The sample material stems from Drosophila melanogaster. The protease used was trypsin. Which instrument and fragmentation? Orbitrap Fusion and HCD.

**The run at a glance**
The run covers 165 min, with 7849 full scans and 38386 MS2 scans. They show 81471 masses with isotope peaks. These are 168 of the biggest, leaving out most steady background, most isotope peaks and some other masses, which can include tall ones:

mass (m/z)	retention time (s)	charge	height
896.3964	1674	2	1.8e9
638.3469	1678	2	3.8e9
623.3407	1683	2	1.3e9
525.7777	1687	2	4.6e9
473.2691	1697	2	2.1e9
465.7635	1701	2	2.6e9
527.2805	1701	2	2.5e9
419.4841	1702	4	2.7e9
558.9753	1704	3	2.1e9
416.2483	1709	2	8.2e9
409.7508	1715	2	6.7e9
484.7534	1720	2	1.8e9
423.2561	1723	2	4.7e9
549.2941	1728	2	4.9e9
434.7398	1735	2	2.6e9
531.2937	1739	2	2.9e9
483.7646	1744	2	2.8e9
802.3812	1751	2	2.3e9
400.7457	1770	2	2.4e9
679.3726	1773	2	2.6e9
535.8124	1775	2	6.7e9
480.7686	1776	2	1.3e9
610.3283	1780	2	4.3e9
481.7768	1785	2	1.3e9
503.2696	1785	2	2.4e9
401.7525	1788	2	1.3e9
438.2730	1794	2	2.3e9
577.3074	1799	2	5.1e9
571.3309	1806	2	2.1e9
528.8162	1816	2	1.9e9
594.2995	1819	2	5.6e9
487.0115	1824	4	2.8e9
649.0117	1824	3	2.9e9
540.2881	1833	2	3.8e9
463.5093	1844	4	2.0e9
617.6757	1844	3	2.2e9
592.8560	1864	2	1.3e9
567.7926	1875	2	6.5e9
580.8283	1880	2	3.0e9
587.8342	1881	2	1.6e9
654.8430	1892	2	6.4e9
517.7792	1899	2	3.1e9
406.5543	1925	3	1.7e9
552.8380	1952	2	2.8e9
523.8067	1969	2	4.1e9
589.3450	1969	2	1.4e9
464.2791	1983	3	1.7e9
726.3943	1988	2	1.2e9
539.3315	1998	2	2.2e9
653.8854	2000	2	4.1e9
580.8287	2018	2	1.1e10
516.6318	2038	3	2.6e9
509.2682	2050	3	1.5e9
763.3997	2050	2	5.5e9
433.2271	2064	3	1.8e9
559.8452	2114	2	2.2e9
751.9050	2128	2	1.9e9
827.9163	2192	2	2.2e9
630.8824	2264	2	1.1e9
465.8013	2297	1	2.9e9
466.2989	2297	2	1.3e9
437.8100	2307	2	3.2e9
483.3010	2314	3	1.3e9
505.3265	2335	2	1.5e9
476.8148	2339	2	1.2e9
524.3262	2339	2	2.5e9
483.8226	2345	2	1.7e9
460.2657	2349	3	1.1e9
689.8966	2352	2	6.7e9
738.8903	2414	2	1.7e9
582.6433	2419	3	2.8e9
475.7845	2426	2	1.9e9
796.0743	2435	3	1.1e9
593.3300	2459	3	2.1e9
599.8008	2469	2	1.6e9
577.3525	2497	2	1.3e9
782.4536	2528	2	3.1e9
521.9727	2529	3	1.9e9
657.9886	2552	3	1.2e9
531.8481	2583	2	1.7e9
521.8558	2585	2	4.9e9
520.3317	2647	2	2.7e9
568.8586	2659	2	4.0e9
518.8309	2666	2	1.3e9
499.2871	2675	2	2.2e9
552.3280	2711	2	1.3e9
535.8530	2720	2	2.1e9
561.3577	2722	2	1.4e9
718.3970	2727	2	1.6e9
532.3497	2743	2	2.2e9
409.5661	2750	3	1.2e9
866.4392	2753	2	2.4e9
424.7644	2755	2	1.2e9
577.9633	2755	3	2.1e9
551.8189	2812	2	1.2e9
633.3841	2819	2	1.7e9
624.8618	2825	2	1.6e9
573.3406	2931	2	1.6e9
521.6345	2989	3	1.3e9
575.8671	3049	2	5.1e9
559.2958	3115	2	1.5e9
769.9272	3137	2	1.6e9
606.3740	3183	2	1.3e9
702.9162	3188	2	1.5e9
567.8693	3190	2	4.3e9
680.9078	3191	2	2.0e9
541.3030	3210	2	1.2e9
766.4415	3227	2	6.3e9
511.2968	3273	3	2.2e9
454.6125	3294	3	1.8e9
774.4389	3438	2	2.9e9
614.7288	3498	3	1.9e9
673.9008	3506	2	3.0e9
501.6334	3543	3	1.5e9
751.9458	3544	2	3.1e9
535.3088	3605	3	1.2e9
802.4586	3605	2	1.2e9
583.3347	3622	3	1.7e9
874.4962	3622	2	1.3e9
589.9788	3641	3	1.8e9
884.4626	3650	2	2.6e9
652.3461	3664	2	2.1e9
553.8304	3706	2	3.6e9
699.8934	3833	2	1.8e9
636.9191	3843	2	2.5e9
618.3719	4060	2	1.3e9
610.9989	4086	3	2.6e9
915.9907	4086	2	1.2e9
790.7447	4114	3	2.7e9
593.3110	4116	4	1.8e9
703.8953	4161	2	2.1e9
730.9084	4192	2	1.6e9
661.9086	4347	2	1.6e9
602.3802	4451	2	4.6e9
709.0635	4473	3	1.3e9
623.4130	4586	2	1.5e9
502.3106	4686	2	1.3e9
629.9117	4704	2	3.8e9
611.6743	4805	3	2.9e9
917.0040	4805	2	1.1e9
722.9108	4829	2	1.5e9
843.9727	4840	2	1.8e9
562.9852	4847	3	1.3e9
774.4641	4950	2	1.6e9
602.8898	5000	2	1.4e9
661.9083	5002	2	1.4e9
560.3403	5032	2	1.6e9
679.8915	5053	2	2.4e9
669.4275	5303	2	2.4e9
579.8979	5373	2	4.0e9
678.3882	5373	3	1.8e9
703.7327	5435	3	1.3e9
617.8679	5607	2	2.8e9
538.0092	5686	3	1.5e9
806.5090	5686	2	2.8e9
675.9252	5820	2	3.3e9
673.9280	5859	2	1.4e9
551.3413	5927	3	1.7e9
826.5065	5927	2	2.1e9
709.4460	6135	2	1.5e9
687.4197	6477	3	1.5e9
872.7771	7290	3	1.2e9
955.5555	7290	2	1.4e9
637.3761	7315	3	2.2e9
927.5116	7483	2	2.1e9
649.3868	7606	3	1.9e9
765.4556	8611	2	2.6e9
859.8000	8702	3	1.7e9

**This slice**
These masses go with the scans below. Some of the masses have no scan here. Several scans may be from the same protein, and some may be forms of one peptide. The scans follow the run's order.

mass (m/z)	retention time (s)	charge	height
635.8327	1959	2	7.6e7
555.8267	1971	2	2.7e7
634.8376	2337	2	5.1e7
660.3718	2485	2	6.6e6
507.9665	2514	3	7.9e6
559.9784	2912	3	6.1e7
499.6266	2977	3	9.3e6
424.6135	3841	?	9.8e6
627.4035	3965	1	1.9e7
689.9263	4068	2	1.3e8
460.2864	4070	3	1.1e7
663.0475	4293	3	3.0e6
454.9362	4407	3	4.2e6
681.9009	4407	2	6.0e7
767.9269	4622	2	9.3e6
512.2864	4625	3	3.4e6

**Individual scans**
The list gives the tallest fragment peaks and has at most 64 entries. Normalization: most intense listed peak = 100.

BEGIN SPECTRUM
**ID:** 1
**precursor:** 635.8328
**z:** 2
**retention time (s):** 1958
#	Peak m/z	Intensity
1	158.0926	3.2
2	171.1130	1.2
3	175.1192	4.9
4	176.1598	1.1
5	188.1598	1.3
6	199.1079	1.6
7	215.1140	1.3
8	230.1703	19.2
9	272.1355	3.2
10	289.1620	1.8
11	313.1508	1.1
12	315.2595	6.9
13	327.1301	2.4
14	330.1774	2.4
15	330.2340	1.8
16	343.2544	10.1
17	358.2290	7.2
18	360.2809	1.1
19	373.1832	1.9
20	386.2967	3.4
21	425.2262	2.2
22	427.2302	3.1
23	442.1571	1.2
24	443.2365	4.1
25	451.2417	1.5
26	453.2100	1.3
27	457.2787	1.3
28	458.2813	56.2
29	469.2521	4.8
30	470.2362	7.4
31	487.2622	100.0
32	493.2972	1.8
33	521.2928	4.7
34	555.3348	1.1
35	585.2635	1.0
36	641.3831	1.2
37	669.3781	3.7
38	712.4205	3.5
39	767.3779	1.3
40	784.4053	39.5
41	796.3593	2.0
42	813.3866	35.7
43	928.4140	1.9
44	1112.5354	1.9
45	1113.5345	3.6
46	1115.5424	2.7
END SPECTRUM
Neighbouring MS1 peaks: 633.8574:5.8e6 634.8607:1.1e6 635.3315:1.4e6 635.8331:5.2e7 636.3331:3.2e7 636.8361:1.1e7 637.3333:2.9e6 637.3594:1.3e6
Marked peaks: 158.0926 y(1)-NH3; 171.1130 internal PT-CO; 175.1192 y(1); 199.1079 internal PT; 215.1140 y(2)-NH3; 230.1703 cleaved tag; 272.1355 y(3)-NH3; 289.1620 y(3); 313.1508 internal PTGG; 315.2595 a(1); 327.1301 internal DPN; 343.2544 b(1); 373.1832 y(4)-NH3; 442.1571 internal DPND; 458.2813 b(2); 469.2521 y(5)-H2O; 470.2362 y(5)-NH3; 487.2622 y(5); 555.3348 b(3); 585.2635 y(6)-NH3; 641.3831 a(4); 669.3781 b(4); 767.3779 b(5)-NH3; 784.4053 b(5); 796.3593 y(8)-NH3; 813.3866 y(8); 928.4140 y(9)
Best match: [TMT6plex]-LDPNDPTGGR, 99%
From: Crossveinless d (cv-d, Q9VF24)

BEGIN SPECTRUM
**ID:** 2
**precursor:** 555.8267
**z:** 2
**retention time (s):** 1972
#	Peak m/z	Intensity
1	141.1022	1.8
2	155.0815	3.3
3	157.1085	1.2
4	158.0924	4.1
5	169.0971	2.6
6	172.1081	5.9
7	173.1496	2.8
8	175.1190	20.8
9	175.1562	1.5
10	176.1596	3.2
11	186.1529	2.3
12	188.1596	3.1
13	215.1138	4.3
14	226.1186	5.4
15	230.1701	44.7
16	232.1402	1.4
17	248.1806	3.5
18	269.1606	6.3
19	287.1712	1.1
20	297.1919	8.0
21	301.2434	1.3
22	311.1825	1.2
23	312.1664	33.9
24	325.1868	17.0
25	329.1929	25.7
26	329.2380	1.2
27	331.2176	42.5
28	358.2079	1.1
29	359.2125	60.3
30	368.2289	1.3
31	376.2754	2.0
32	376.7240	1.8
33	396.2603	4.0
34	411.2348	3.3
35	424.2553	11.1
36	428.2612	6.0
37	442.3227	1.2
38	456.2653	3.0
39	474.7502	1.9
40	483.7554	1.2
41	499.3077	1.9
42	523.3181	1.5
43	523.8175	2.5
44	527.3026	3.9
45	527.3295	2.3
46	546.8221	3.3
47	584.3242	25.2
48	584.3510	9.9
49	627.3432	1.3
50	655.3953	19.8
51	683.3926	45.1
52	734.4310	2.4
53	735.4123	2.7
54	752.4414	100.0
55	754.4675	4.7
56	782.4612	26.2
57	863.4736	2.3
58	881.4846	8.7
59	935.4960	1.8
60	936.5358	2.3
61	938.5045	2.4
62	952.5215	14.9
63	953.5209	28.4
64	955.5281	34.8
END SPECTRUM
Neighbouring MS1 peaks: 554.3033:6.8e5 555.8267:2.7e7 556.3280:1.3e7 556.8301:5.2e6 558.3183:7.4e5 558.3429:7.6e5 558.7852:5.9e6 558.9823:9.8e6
Marked peaks: 141.1022 internal PA-CO; 155.0815 internal PG; 157.1085 y(1)-H2O; 158.0924 y(1)-NH3; 169.0971 internal PA; 175.1190 y(1); 215.1138 y(2)-NH3; 226.1186 internal PAG; 230.1701 cleaved tag; 232.1402 y(2); 311.1825 y(3)-H2O; 312.1664 y(3)-NH3; 325.1868 internal PAGV; 329.1929 y(3); 331.2176 a(1); 359.2125 b(1); 376.7240 y(8)++; 411.2348 y(4)-NH3; 424.2553 internal PAGVV; 428.2612 y(4); 456.2653 b(2); 499.3077 a(3); 527.3026 b(3); 527.3295 y(5); 546.8221 precursor-H2O++; 584.3242 b(4); 584.3510 y(6); 655.3953 a(5); 683.3926 b(5); 735.4123 y(8)-NH3; 752.4414 y(8); 754.4675 a(6); 782.4612 b(6); 936.5358 b(8)
Best match: [TMT6plex]-EPAGVVPGR, 99%
From: Smooth, isoform T (sm, A0A0B4K7I2)

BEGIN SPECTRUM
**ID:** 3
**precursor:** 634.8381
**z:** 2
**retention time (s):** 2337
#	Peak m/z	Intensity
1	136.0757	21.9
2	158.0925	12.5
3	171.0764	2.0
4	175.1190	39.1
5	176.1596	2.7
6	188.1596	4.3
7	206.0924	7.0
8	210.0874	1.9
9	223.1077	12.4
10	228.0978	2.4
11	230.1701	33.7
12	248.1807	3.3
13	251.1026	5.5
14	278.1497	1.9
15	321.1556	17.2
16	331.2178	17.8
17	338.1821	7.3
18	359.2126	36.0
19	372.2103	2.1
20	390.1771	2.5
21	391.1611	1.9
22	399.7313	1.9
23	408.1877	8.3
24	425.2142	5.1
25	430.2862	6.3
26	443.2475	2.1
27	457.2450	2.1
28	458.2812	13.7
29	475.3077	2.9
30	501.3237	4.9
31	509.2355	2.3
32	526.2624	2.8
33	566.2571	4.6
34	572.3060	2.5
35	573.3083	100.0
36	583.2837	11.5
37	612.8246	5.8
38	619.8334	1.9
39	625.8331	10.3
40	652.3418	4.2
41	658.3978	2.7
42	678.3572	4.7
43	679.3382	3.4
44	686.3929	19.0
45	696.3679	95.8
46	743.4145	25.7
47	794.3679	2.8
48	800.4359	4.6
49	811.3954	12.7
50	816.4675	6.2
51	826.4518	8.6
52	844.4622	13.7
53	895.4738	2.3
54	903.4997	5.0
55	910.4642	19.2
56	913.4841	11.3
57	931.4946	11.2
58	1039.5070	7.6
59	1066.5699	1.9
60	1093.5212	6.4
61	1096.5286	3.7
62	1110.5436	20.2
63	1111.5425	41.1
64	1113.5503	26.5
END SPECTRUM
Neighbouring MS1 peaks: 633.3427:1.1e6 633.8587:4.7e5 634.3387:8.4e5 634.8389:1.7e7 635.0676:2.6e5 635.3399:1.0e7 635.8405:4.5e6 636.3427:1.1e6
Marked peaks: 136.0757 imm(Y); 158.0925 y(1)-NH3; 175.1190 y(1); 223.1077 internal SY-CO; 230.1701 cleaved tag; 251.1026 internal SY; 321.1556 y(2)-NH3; 331.2178 a(1); 338.1821 y(2); 359.2126 b(1); 408.1877 y(3)-NH3; 425.2142 y(3); 430.2862 a(2); 458.2812 b(2); 509.2355 y(4)-NH3; 526.2624 y(4); 566.2571 y(5)-NH3; 573.3083 b(3); 583.2837 y(5); 625.8331 precursor-H2O++; 658.3978 a(4); 678.3572 y(6)-H2O; 679.3382 y(6)-NH3; 686.3929 b(4); 696.3679 y(6); 743.4145 b(5); 794.3679 y(7)-NH3; 811.3954 y(7); 816.4675 a(6); 826.4518 b(6)-H2O; 844.4622 b(6); 903.4997 a(7); 910.4642 y(8); 913.4841 b(7)-H2O; 931.4946 b(7)
Best match: [TMT6plex]-EVDIGTSYR, 99%
From: Crossveinless d (cv-d, Q9VF24)

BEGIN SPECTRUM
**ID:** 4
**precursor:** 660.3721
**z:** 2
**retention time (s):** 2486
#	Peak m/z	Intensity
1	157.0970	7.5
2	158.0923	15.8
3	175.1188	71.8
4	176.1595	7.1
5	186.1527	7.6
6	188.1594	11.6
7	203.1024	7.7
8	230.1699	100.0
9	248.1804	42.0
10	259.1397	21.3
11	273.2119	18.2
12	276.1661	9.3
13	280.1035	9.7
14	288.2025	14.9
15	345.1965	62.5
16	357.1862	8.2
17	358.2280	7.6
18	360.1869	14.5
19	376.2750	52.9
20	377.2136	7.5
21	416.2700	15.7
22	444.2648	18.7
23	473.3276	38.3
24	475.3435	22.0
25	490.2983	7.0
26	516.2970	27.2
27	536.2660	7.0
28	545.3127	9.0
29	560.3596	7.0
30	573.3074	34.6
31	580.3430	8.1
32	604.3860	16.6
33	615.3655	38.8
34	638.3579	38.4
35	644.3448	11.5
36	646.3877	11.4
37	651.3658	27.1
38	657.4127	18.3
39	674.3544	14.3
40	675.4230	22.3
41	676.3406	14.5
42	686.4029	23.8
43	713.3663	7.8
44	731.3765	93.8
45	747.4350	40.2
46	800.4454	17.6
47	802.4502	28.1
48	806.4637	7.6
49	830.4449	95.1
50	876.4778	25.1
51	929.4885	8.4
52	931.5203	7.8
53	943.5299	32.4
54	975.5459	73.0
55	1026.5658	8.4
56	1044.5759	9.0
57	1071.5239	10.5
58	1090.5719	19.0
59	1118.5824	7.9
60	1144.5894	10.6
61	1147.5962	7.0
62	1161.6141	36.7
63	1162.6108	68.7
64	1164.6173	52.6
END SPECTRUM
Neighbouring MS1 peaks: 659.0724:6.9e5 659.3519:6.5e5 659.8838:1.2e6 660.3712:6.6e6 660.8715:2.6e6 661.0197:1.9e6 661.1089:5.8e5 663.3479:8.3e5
Marked peaks: 157.0970 internal GV; 158.0923 y(1)-NH3; 175.1188 y(1); 203.1024 internal TT; 230.1699 cleaved tag; 259.1397 y(2)-NH3; 276.1661 y(2); 345.1965 b(1); 360.1869 y(3)-NH3; 377.2136 y(3); 416.2700 a(2); 444.2648 b(2); 490.2983 y(4); 545.3127 a(3); 573.3074 b(3); 646.3877 y(6); 651.3658 precursor-H2O++; 674.3544 b(4); 713.3663 b(5)-H2O; 731.3765 b(5); 747.4350 y(7); 802.4502 a(6); 830.4449 b(6); 876.4778 y(8); 943.5299 b(7); 975.5459 y(9); 1026.5658 b(8)-H2O; 1044.5759 b(8)
Best match: [TMT6plex]-DVETGVLTTR, 99%
From: FI20903p1 (CG40498-RF, A8Y4V5)
Looks chimeric with: [TMT6plex]-QSAVANESGTMAEVK[TMT6plex] [z=3] - 376.2750 y(1); 475.3435 y(2); 516.2970 b(3); 604.3860 y(3); 615.3655 b(4); 675.4230 y(4); 686.4029 b(5); 800.4454 b(6); 806.4637 y(5); 929.4885 b(7)

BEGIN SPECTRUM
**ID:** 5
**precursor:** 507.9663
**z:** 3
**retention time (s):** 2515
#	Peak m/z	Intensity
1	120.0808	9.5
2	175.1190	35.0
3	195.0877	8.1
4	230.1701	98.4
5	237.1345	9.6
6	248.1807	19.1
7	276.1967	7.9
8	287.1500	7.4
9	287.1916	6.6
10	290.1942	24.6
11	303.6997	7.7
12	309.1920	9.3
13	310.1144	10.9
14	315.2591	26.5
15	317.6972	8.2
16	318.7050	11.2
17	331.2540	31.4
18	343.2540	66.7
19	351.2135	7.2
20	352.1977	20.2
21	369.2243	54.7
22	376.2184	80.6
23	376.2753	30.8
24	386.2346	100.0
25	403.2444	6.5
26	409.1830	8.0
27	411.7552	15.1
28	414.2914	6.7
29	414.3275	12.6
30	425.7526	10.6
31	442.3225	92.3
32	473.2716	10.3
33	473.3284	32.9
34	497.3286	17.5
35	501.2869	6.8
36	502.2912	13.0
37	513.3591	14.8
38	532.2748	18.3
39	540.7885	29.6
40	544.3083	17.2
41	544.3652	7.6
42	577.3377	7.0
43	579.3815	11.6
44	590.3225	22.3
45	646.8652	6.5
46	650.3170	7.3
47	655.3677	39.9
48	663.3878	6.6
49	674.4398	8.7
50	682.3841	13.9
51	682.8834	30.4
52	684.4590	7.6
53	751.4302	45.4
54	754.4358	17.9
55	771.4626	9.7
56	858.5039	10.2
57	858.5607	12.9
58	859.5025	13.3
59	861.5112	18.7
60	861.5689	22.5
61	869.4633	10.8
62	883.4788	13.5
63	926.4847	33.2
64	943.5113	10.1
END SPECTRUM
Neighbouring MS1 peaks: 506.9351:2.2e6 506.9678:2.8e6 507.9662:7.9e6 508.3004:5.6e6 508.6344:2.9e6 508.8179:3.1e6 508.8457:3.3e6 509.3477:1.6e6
Marked peaks: 120.0808 imm(F); 175.1190 y(1); 195.0877 internal HG; 230.1701 cleaved tag; 237.1345 internal VH; 290.1942 b(3)++; 310.1144 internal HGD; 315.2591 a(1); 318.7050 b(4)++; 343.2540 b(1); 351.2135 y(3)-H2O; 352.1977 y(3)-NH3; 369.2243 y(3); 376.2184 b(5)++; 386.2346 y(6)++; 403.2444 internal VFR; 409.1830 internal VHGD; 414.3275 a(2); 425.7526 b(6)++; 442.3225 b(2); 502.2912 precursor-NH3+++; 532.2748 y(9)-NH3++; 540.7885 y(9)++; 577.3377 b(8)++; 579.3815 b(3); 590.3225 y(10)++; 655.3677 y(5)-NH3; 751.4302 b(5); 754.4358 y(6)-NH3; 771.4626 y(6); 869.4633 y(7)-NH3; 926.4847 y(8)-NH3; 943.5113 y(8)
Best match: [TMT6plex]-LVHGDVFRPPR, 99%
From: Transmembrane 9 superfamily member (TM9SF2, Q9VIK1)

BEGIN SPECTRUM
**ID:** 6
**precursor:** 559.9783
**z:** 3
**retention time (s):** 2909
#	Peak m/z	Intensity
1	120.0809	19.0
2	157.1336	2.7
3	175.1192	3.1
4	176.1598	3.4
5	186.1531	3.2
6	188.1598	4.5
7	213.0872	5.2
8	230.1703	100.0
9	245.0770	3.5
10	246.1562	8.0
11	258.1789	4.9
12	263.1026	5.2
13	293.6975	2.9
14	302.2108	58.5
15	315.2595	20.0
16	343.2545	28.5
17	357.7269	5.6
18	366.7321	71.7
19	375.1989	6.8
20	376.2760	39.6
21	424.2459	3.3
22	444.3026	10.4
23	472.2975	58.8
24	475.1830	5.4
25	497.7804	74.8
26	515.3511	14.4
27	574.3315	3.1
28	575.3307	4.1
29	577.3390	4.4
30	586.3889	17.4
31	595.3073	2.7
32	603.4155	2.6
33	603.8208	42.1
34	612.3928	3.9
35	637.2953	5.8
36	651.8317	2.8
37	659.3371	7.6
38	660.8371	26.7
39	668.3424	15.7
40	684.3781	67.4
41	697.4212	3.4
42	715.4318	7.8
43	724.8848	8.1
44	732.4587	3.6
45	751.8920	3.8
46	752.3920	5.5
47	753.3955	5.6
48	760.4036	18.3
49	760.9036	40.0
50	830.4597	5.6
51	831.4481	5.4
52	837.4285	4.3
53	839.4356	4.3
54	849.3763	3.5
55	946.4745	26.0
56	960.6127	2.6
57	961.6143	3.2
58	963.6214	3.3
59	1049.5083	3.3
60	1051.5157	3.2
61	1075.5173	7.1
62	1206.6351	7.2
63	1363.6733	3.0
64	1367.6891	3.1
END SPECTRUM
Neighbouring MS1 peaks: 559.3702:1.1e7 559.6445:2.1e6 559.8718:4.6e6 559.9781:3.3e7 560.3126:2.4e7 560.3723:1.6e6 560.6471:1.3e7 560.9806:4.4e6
Marked peaks: 120.0809 imm(F); 213.0872 internal PD; 230.1703 cleaved tag; 245.0770 internal DE; 258.1789 y(2)-NH3++; 263.1026 internal DF; 293.6975 y(3)-NH3++; 302.2108 y(3)++; 315.2595 a(1); 343.2545 b(1); 357.7269 y(4)-H2O++; 366.7321 y(4)++; 376.2760 y(1); 424.2459 y(5)++; 444.3026 a(2); 472.2975 b(2); 475.1830 internal PDFD; 497.7804 y(6)++; 515.3511 y(2)-NH3; 586.3889 y(3)-NH3; 595.3073 y(8)-NH3++; 603.4155 y(3); 603.8208 y(8)++; 651.8317 b(9)++; 659.3371 y(9)-H2O++; 668.3424 y(9)++; 684.3781 b(4); 715.4318 y(4)-NH3; 732.4587 y(4); 830.4597 y(5)-NH3; 831.4481 b(5); 946.4745 b(6); 1075.5173 b(7); 1206.6351 y(8)
Best match: [TMT6plex]-IEPDFDEARK[TMT6plex], 99%
From: Epidermal growth factor receptor pathway substrate clone 15, isoform A (Eps-15, Q9W111)

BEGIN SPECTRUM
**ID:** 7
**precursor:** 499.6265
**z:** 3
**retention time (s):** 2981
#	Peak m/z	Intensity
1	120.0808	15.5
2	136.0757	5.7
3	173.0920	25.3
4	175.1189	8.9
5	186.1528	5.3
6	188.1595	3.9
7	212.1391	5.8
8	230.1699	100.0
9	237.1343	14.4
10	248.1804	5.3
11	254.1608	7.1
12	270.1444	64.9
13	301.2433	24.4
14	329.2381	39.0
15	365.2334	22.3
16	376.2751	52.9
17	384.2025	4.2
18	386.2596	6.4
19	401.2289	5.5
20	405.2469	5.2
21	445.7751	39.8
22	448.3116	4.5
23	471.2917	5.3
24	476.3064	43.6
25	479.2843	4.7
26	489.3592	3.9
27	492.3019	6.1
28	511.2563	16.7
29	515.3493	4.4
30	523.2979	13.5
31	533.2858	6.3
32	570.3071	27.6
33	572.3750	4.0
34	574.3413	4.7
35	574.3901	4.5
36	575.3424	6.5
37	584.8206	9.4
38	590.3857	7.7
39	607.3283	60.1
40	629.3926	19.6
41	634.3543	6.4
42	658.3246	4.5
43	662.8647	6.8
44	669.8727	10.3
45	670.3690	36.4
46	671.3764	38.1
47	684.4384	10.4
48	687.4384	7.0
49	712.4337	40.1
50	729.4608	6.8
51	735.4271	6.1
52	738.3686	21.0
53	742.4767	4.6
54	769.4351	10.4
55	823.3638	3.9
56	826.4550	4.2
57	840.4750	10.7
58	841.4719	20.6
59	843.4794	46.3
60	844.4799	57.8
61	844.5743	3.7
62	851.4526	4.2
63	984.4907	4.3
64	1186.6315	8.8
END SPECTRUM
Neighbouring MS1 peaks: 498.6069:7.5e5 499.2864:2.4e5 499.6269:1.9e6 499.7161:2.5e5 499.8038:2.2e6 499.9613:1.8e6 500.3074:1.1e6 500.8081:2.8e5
Marked peaks: 136.0757 imm(Y); 230.1699 cleaved tag; 301.2433 a(1); 329.2381 b(1); 376.2751 y(1); 445.7751 y(5)++; 492.3019 b(2); 515.3493 y(2)-NH3; 584.8206 y(7)++; 607.3283 b(3); 629.3926 y(3)-NH3; 738.3686 b(4); 742.4767 y(4)-NH3; 851.4526 b(5)
Best match: [TMT6plex]-VYDMINRK[TMT6plex], 99%
From: Eukaryotic initiation factor 4A (eIF4A, Q02748)

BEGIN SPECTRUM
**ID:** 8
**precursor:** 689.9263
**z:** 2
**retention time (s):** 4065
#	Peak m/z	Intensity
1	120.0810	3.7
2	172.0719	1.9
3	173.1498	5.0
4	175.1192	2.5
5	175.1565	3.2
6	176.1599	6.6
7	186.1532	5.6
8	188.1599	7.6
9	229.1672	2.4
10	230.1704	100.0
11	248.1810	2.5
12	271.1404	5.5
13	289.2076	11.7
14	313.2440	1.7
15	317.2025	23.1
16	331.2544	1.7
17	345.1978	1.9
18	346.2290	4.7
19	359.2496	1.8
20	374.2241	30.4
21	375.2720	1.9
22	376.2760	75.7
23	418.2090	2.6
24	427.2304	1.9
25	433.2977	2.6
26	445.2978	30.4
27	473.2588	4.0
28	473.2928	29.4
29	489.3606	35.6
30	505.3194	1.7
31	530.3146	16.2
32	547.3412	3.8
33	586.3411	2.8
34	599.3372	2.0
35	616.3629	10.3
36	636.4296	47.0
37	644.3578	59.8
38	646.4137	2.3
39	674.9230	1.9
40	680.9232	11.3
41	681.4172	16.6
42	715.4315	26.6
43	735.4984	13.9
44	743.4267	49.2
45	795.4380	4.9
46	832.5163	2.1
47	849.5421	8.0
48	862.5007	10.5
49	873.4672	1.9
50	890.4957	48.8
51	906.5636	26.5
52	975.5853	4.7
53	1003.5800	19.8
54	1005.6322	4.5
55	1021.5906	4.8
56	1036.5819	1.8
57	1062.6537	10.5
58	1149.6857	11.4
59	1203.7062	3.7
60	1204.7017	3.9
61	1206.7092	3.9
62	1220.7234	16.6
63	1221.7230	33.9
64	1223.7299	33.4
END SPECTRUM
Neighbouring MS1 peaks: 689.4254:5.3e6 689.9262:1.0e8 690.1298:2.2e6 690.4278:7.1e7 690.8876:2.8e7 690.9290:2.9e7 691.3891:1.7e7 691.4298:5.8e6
Marked peaks: 120.0810 imm(F); 172.0719 internal GN; 230.1704 cleaved tag; 271.1404 internal VGN; 289.2076 a(1); 317.2025 b(1); 346.2290 a(2); 359.2496 y(1)-NH3; 374.2241 b(2); 376.2760 y(1); 418.2090 internal GNVF; 445.2978 a(3); 473.2928 b(3); 489.3606 y(2); 530.3146 b(4); 616.3629 a(5); 636.4296 y(3); 644.3578 b(5); 680.9232 precursor-H2O++; 681.4172 precursor-NH3++; 715.4315 a(6); 735.4984 y(4); 743.4267 b(6); 832.5163 y(5)-NH3; 849.5421 y(5); 862.5007 a(7); 873.4672 b(7)-NH3; 890.4957 b(7); 906.5636 y(6); 975.5853 a(8); 1003.5800 b(8); 1005.6322 y(7); 1062.6537 y(8)
Best match: [TMT6plex]-SGVGNVFIK[TMT6plex], 99%
From: Polyadenylate-binding protein (pAbp, P21187)

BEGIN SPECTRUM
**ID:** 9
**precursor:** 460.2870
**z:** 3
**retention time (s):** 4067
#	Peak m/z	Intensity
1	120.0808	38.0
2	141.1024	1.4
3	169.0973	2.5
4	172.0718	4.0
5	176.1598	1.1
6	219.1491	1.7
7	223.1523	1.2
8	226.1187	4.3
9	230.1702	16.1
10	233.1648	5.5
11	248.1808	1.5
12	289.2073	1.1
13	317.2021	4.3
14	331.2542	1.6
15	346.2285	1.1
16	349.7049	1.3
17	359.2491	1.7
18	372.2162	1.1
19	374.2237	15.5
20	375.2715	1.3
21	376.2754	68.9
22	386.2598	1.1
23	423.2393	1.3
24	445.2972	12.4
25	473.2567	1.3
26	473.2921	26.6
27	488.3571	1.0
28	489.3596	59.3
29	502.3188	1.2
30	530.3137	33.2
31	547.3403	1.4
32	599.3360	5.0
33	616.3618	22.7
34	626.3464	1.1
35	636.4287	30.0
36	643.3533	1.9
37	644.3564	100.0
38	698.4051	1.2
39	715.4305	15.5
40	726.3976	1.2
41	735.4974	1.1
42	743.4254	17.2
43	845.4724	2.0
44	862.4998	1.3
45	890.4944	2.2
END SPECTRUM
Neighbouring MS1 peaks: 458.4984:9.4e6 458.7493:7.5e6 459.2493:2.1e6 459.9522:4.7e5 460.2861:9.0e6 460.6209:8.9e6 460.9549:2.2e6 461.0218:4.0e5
Same neutral mass as scan 8, in a different charge state and at about the same time. Recurring here: that scan's b(4), b(5), b(6), b(7), y(1), y(2), y(3) and y(4).
Marked peaks: 120.0808 imm(F); 172.0718 internal GN; 230.1702 cleaved tag; 289.2073 a(1); 317.2021 b(1); 346.2285 a(2); 359.2491 y(1)-NH3; 374.2237 b(2); 376.2754 y(1); 445.2972 a(3); 473.2921 b(3); 489.3596 y(2); 502.3188 a(4); 530.3137 b(4); 616.3618 a(5); 626.3464 b(5)-H2O; 636.4287 y(3); 644.3564 b(5); 715.4305 a(6); 726.3976 b(6)-NH3; 735.4974 y(4); 743.4254 b(6); 862.4998 a(7); 890.4944 b(7)
Best match: [TMT6plex]-SGVGNVFIK[TMT6plex], 99%
From: Polyadenylate-binding protein (pAbp, P21187)

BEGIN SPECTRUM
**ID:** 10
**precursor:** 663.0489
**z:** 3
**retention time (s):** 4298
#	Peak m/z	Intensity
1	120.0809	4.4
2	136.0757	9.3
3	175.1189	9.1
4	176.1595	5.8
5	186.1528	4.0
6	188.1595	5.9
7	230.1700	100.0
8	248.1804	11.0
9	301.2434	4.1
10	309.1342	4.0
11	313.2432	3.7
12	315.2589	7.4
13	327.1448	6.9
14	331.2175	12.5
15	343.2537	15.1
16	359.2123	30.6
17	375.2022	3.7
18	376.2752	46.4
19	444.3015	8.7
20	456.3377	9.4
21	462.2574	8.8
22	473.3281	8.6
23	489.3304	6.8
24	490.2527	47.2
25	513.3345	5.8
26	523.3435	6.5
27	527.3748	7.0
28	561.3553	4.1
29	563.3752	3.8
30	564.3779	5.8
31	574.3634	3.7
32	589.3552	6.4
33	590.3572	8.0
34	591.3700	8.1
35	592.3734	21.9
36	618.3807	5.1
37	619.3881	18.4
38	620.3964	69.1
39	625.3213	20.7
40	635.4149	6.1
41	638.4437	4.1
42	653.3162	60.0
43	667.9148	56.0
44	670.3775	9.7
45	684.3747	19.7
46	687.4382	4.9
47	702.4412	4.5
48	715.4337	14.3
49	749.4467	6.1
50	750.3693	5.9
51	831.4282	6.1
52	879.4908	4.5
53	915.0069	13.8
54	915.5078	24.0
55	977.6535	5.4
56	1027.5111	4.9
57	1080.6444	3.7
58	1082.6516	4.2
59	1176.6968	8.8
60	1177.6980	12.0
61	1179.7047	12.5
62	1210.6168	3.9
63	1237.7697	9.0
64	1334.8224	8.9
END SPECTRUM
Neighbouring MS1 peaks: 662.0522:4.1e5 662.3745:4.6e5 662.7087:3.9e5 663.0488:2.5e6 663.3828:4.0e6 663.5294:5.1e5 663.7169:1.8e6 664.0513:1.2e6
Marked peaks: 120.0809 imm(F); 136.0757 imm(Y); 230.1700 cleaved tag; 331.2175 a(1); 359.2123 b(1); 376.2752 y(1); 462.2574 a(2); 489.3304 y(4)++; 490.2527 b(2); 523.3435 y(2); 618.3807 internal PYK[TMT6plex]; 619.3881 y(6)++; 620.3964 y(3); 625.3213 a(3); 653.3162 b(3); 667.9148 y(7)++; 684.3747 b(7)++; 715.4337 internal PPYK[TMT6plex]; 749.4467 y(8)++; 750.3693 b(4); 977.6535 y(4); 1237.7697 y(6); 1334.8224 y(7)
Best match: [TMT6plex]-EMYPPYK[TMT6plex]PFK[TMT6plex], 99%
From: Crossveinless d (cv-d, Q9VF24)

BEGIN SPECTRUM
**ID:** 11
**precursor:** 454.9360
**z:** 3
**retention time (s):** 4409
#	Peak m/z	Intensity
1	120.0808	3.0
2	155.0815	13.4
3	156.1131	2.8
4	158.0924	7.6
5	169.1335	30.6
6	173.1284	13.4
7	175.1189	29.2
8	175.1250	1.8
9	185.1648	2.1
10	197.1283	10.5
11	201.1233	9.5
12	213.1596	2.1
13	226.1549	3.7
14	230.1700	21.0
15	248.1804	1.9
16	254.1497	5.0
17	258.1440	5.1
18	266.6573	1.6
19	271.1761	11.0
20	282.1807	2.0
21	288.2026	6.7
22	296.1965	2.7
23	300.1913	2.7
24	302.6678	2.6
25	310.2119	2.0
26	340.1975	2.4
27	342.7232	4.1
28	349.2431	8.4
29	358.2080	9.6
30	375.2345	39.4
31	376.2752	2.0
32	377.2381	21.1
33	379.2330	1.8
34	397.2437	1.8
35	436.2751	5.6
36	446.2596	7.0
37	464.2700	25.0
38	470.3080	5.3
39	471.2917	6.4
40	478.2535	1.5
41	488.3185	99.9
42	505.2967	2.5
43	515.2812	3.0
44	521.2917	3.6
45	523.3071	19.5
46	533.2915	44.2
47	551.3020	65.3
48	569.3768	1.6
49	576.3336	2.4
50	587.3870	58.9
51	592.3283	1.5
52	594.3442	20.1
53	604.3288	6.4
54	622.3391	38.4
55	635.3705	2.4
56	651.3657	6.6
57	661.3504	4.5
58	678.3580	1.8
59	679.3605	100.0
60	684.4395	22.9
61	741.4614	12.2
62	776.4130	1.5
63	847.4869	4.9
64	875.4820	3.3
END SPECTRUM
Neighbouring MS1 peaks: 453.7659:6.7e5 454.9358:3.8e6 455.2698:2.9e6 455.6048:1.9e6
Marked peaks: 120.0808 imm(F); 155.0815 internal GP; 158.0924 y(1)-NH3; 169.1335 internal PV-CO; 173.1284 internal LS-CO; 175.1189 y(1); 185.1648 internal VL-CO; 197.1283 internal PV; 201.1233 internal LS; 213.1596 internal VL; 230.1700 cleaved tag; 254.1497 internal GPV; 271.1761 y(2)-NH3; 282.1807 internal VLS-H2O; 288.2026 y(2); 300.1913 internal VLS; 310.2119 internal PVL; 342.7232 y(6)++; 349.2431 a(1); 358.2080 y(3)-NH3; 375.2345 y(3); 377.2381 b(1); 397.2437 internal PVLS; 436.2751 a(2); 446.2596 b(2)-H2O; 464.2700 b(2); 470.3080 y(4)-H2O; 471.2917 y(4)-NH3; 488.3185 y(4); 523.3071 a(3); 533.2915 b(3)-H2O; 551.3020 b(3); 569.3768 y(5)-H2O; 587.3870 y(5); 594.3442 a(4); 604.3288 b(4)-H2O; 622.3391 b(4); 651.3657 a(5); 661.3504 b(5)-H2O; 679.3605 b(5); 684.4395 y(6); 741.4614 y(7); 776.4130 b(6); 847.4869 a(7); 875.4820 b(7)
Best match: [TMT6plex]-FSSAGPVLSIR, 99%
From: Polyadenylate-binding protein (pAbp, P21187)

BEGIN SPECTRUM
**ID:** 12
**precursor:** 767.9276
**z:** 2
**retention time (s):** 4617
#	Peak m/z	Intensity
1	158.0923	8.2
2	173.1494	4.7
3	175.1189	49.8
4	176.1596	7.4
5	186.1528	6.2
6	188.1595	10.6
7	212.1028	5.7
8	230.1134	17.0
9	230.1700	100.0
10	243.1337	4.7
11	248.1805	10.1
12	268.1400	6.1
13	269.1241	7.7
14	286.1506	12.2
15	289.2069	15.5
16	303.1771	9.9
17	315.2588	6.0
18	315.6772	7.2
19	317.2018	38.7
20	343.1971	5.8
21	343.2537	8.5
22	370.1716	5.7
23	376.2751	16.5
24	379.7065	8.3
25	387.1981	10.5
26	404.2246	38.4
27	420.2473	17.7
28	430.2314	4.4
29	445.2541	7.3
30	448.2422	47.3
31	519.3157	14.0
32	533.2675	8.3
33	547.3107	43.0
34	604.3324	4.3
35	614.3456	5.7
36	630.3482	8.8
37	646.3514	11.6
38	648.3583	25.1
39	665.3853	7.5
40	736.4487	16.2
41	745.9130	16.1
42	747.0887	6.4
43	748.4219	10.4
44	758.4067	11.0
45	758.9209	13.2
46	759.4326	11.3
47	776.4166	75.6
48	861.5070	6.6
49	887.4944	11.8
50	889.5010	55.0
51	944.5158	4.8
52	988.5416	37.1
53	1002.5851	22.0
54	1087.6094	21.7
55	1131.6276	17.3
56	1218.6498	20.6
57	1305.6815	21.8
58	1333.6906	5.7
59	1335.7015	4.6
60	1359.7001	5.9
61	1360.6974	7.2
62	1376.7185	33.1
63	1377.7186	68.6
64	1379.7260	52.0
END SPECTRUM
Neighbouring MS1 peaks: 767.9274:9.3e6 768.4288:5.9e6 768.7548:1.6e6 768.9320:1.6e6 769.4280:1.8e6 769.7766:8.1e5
Marked peaks: 158.0923 y(1)-NH3; 175.1189 y(1); 212.1028 internal TQ-H2O; 230.1134 internal TQ; 230.1700 cleaved tag; 243.1337 internal LE; 286.1506 y(2)-NH3; 289.2069 a(1); 303.1771 y(2); 317.2018 b(1); 343.1971 internal TQL; 387.1981 y(3)-NH3; 404.2246 y(3); 420.2473 a(2); 430.2314 b(2)-H2O; 448.2422 b(2); 519.3157 a(3); 533.2675 y(4); 547.3107 b(3); 630.3482 b(4)-H2O; 646.3514 y(5); 648.3583 b(4); 748.4219 a(5); 758.4067 b(5)-H2O; 758.9209 precursor-H2O++; 759.4326 y(6); 776.4166 b(5); 861.5070 a(6); 887.4944 y(7); 889.5010 b(6); 988.5416 y(8); 1002.5851 b(7); 1087.6094 y(9); 1131.6276 b(8); 1218.6498 y(10)
Best match: [TMT6plex]-SMVTQLLETQR, 99%
From: Epidermal growth factor receptor pathway substrate clone 15, isoform A (Eps-15, Q9W111)

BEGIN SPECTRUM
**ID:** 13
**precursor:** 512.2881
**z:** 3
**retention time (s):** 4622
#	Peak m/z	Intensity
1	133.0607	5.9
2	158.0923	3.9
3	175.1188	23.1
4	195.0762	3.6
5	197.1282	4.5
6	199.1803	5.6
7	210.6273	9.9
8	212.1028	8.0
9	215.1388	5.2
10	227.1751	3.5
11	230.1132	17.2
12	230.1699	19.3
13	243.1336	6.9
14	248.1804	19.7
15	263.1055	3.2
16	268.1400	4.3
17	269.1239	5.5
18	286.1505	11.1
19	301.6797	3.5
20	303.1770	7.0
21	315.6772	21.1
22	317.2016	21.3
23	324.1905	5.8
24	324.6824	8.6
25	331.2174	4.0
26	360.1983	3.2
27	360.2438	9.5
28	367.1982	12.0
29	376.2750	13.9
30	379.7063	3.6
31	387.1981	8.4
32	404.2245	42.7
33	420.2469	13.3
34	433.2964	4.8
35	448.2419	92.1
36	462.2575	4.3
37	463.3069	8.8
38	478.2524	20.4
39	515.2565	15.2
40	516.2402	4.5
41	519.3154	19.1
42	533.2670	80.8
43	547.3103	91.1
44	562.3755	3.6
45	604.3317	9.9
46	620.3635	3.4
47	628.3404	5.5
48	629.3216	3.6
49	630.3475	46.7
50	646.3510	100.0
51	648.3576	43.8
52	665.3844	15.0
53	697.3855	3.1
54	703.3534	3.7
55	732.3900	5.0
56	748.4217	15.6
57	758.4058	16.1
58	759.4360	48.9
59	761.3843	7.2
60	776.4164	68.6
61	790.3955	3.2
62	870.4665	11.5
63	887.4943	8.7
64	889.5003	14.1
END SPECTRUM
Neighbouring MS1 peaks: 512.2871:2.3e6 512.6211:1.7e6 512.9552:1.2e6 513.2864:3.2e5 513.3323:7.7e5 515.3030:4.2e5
The same neutral mass as scan 12, in a different charge state and at about the same time. Shared peaks include that scan's b(6), y(1), y(2), y(3), y(4), y(5), y(6) and y(7).
Marked peaks: 158.0923 y(1)-NH3; 175.1188 y(1); 199.1803 internal LL-CO; 212.1028 internal TQ-H2O; 215.1388 internal LE-CO; 227.1751 internal LL; 230.1132 internal TQ; 230.1699 cleaved tag; 243.1336 internal LE; 286.1505 y(2)-NH3; 303.1770 y(2); 317.2016 b(1); 387.1981 y(3)-NH3; 404.2245 y(3); 420.2469 a(2); 448.2419 b(2); 515.2565 y(4)-H2O; 516.2402 y(4)-NH3; 519.3154 a(3); 533.2670 y(4); 547.3103 b(3); 620.3635 a(4); 628.3404 y(5)-H2O; 629.3216 y(5)-NH3; 630.3475 b(4)-H2O; 646.3510 y(5); 648.3576 b(4); 748.4217 a(5); 758.4058 b(5)-H2O; 759.4360 y(6); 776.4164 b(5); 870.4665 y(7)-NH3; 887.4943 y(7); 889.5003 b(6)
Best match: [TMT6plex]-SMVTQLLETQR, 99%
From: Epidermal growth factor receptor pathway substrate clone 15, isoform A (Eps-15, Q9W111)

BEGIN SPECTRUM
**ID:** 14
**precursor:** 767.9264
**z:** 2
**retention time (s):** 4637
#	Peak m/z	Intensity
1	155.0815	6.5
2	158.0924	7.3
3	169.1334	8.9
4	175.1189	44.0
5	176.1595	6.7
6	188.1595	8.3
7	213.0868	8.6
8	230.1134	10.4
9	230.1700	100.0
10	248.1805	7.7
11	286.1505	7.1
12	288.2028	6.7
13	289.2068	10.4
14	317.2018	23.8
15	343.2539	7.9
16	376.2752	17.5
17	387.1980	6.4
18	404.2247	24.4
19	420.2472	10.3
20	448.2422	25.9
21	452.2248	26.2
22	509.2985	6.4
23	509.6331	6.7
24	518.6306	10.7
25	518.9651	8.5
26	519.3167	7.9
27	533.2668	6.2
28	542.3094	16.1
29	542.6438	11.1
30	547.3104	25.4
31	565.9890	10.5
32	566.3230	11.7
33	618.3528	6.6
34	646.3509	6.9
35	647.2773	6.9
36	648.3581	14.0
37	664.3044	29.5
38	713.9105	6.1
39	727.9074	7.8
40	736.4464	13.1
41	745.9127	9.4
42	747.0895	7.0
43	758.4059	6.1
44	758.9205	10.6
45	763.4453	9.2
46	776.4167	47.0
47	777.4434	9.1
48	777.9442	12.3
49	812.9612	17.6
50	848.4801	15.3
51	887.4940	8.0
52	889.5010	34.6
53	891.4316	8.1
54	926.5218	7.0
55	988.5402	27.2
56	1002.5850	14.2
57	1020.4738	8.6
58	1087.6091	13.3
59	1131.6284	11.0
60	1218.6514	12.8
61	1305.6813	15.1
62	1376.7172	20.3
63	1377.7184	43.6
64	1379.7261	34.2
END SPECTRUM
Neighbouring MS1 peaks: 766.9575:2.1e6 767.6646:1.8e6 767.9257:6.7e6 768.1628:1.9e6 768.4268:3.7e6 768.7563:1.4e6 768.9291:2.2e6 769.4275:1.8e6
The same precursor as scan 12 and at about the same time. Recurring here: that scan's y(1), y(3), y(4), y(5), y(7), y(8), y(9) and y(10).
Marked peaks: 158.0924 y(1)-NH3; 175.1189 y(1); 230.1134 internal TQ; 230.1700 cleaved tag; 286.1505 y(2)-NH3; 289.2068 a(1); 317.2018 b(1); 387.1980 y(3)-NH3; 404.2247 y(3); 420.2472 a(2); 448.2422 b(2); 519.3167 a(3); 533.2668 y(4); 547.3104 b(3); 646.3509 y(5); 648.3581 b(4); 758.4059 b(5)-H2O; 758.9205 precursor-H2O++; 776.4167 b(5); 887.4940 y(7); 889.5010 b(6); 988.5402 y(8); 1002.5850 b(7); 1087.6091 y(9); 1131.6284 b(8); 1218.6514 y(10)
Best match: [TMT6plex]-SMVTQLLETQR, 99%
From: Epidermal growth factor receptor pathway substrate clone 15, isoform A (Eps-15, Q9W111)

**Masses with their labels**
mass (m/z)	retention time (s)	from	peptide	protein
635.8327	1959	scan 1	[TMT6plex]-LDPNDPTGGR	cv-d
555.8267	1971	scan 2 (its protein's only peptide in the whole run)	[TMT6plex]-EPAGVVPGR	Smooth, isoform T (A0A0B4K7I2) (rests on one peptide)
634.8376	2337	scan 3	[TMT6plex]-EVDIGTSYR	cv-d
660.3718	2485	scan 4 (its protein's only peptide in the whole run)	[TMT6plex]-DVETGVLTTR	FI20903p1 (A8Y4V5) (rests on one peptide)
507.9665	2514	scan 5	[TMT6plex]-LVHGDVFRPPR	TM9SF2
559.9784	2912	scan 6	[TMT6plex]-IEPDFDEARK[TMT6plex]	Eps-15
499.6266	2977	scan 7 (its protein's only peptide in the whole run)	[TMT6plex]-VYDMINRK[TMT6plex]	eIF4A (rests on one peptide)
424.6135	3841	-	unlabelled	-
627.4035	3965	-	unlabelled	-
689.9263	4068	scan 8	[TMT6plex]-SGVGNVFIK[TMT6plex]	pAbp
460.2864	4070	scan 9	[TMT6plex]-SGVGNVFIK[TMT6plex]	pAbp
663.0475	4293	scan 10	[TMT6plex]-EMYPPYK[TMT6plex]PFK[TMT6plex]	cv-d
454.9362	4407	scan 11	[TMT6plex]-FSSAGPVLSIR	pAbp
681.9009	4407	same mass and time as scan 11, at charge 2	[TMT6plex]-FSSAGPVLSIR	pAbp
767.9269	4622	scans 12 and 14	[TMT6plex]-SMVTQLLETQR	Eps-15
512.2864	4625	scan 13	[TMT6plex]-SMVTQLLETQR	Eps-15

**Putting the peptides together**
- Scans 1, 3 and 10: 3 peptides of Crossveinless d (cv-d, Q9VF24). These scans cover residues 97-106, 290-299 and 358-366 of its 1470 residues.
- Scans 6, 12, 13 and 14: 2 peptides of Epidermal growth factor receptor pathway substrate clone 15, isoform A (Eps-15, Q9W111). These scans cover residues 583-593 and 621-630 of its 1253 residues.
- Scans 8, 9 and 11: 2 peptides of Polyadenylate-binding protein (pAbp, P21187). These scans cover residues 22-32 and 87-95 of its 634 residues.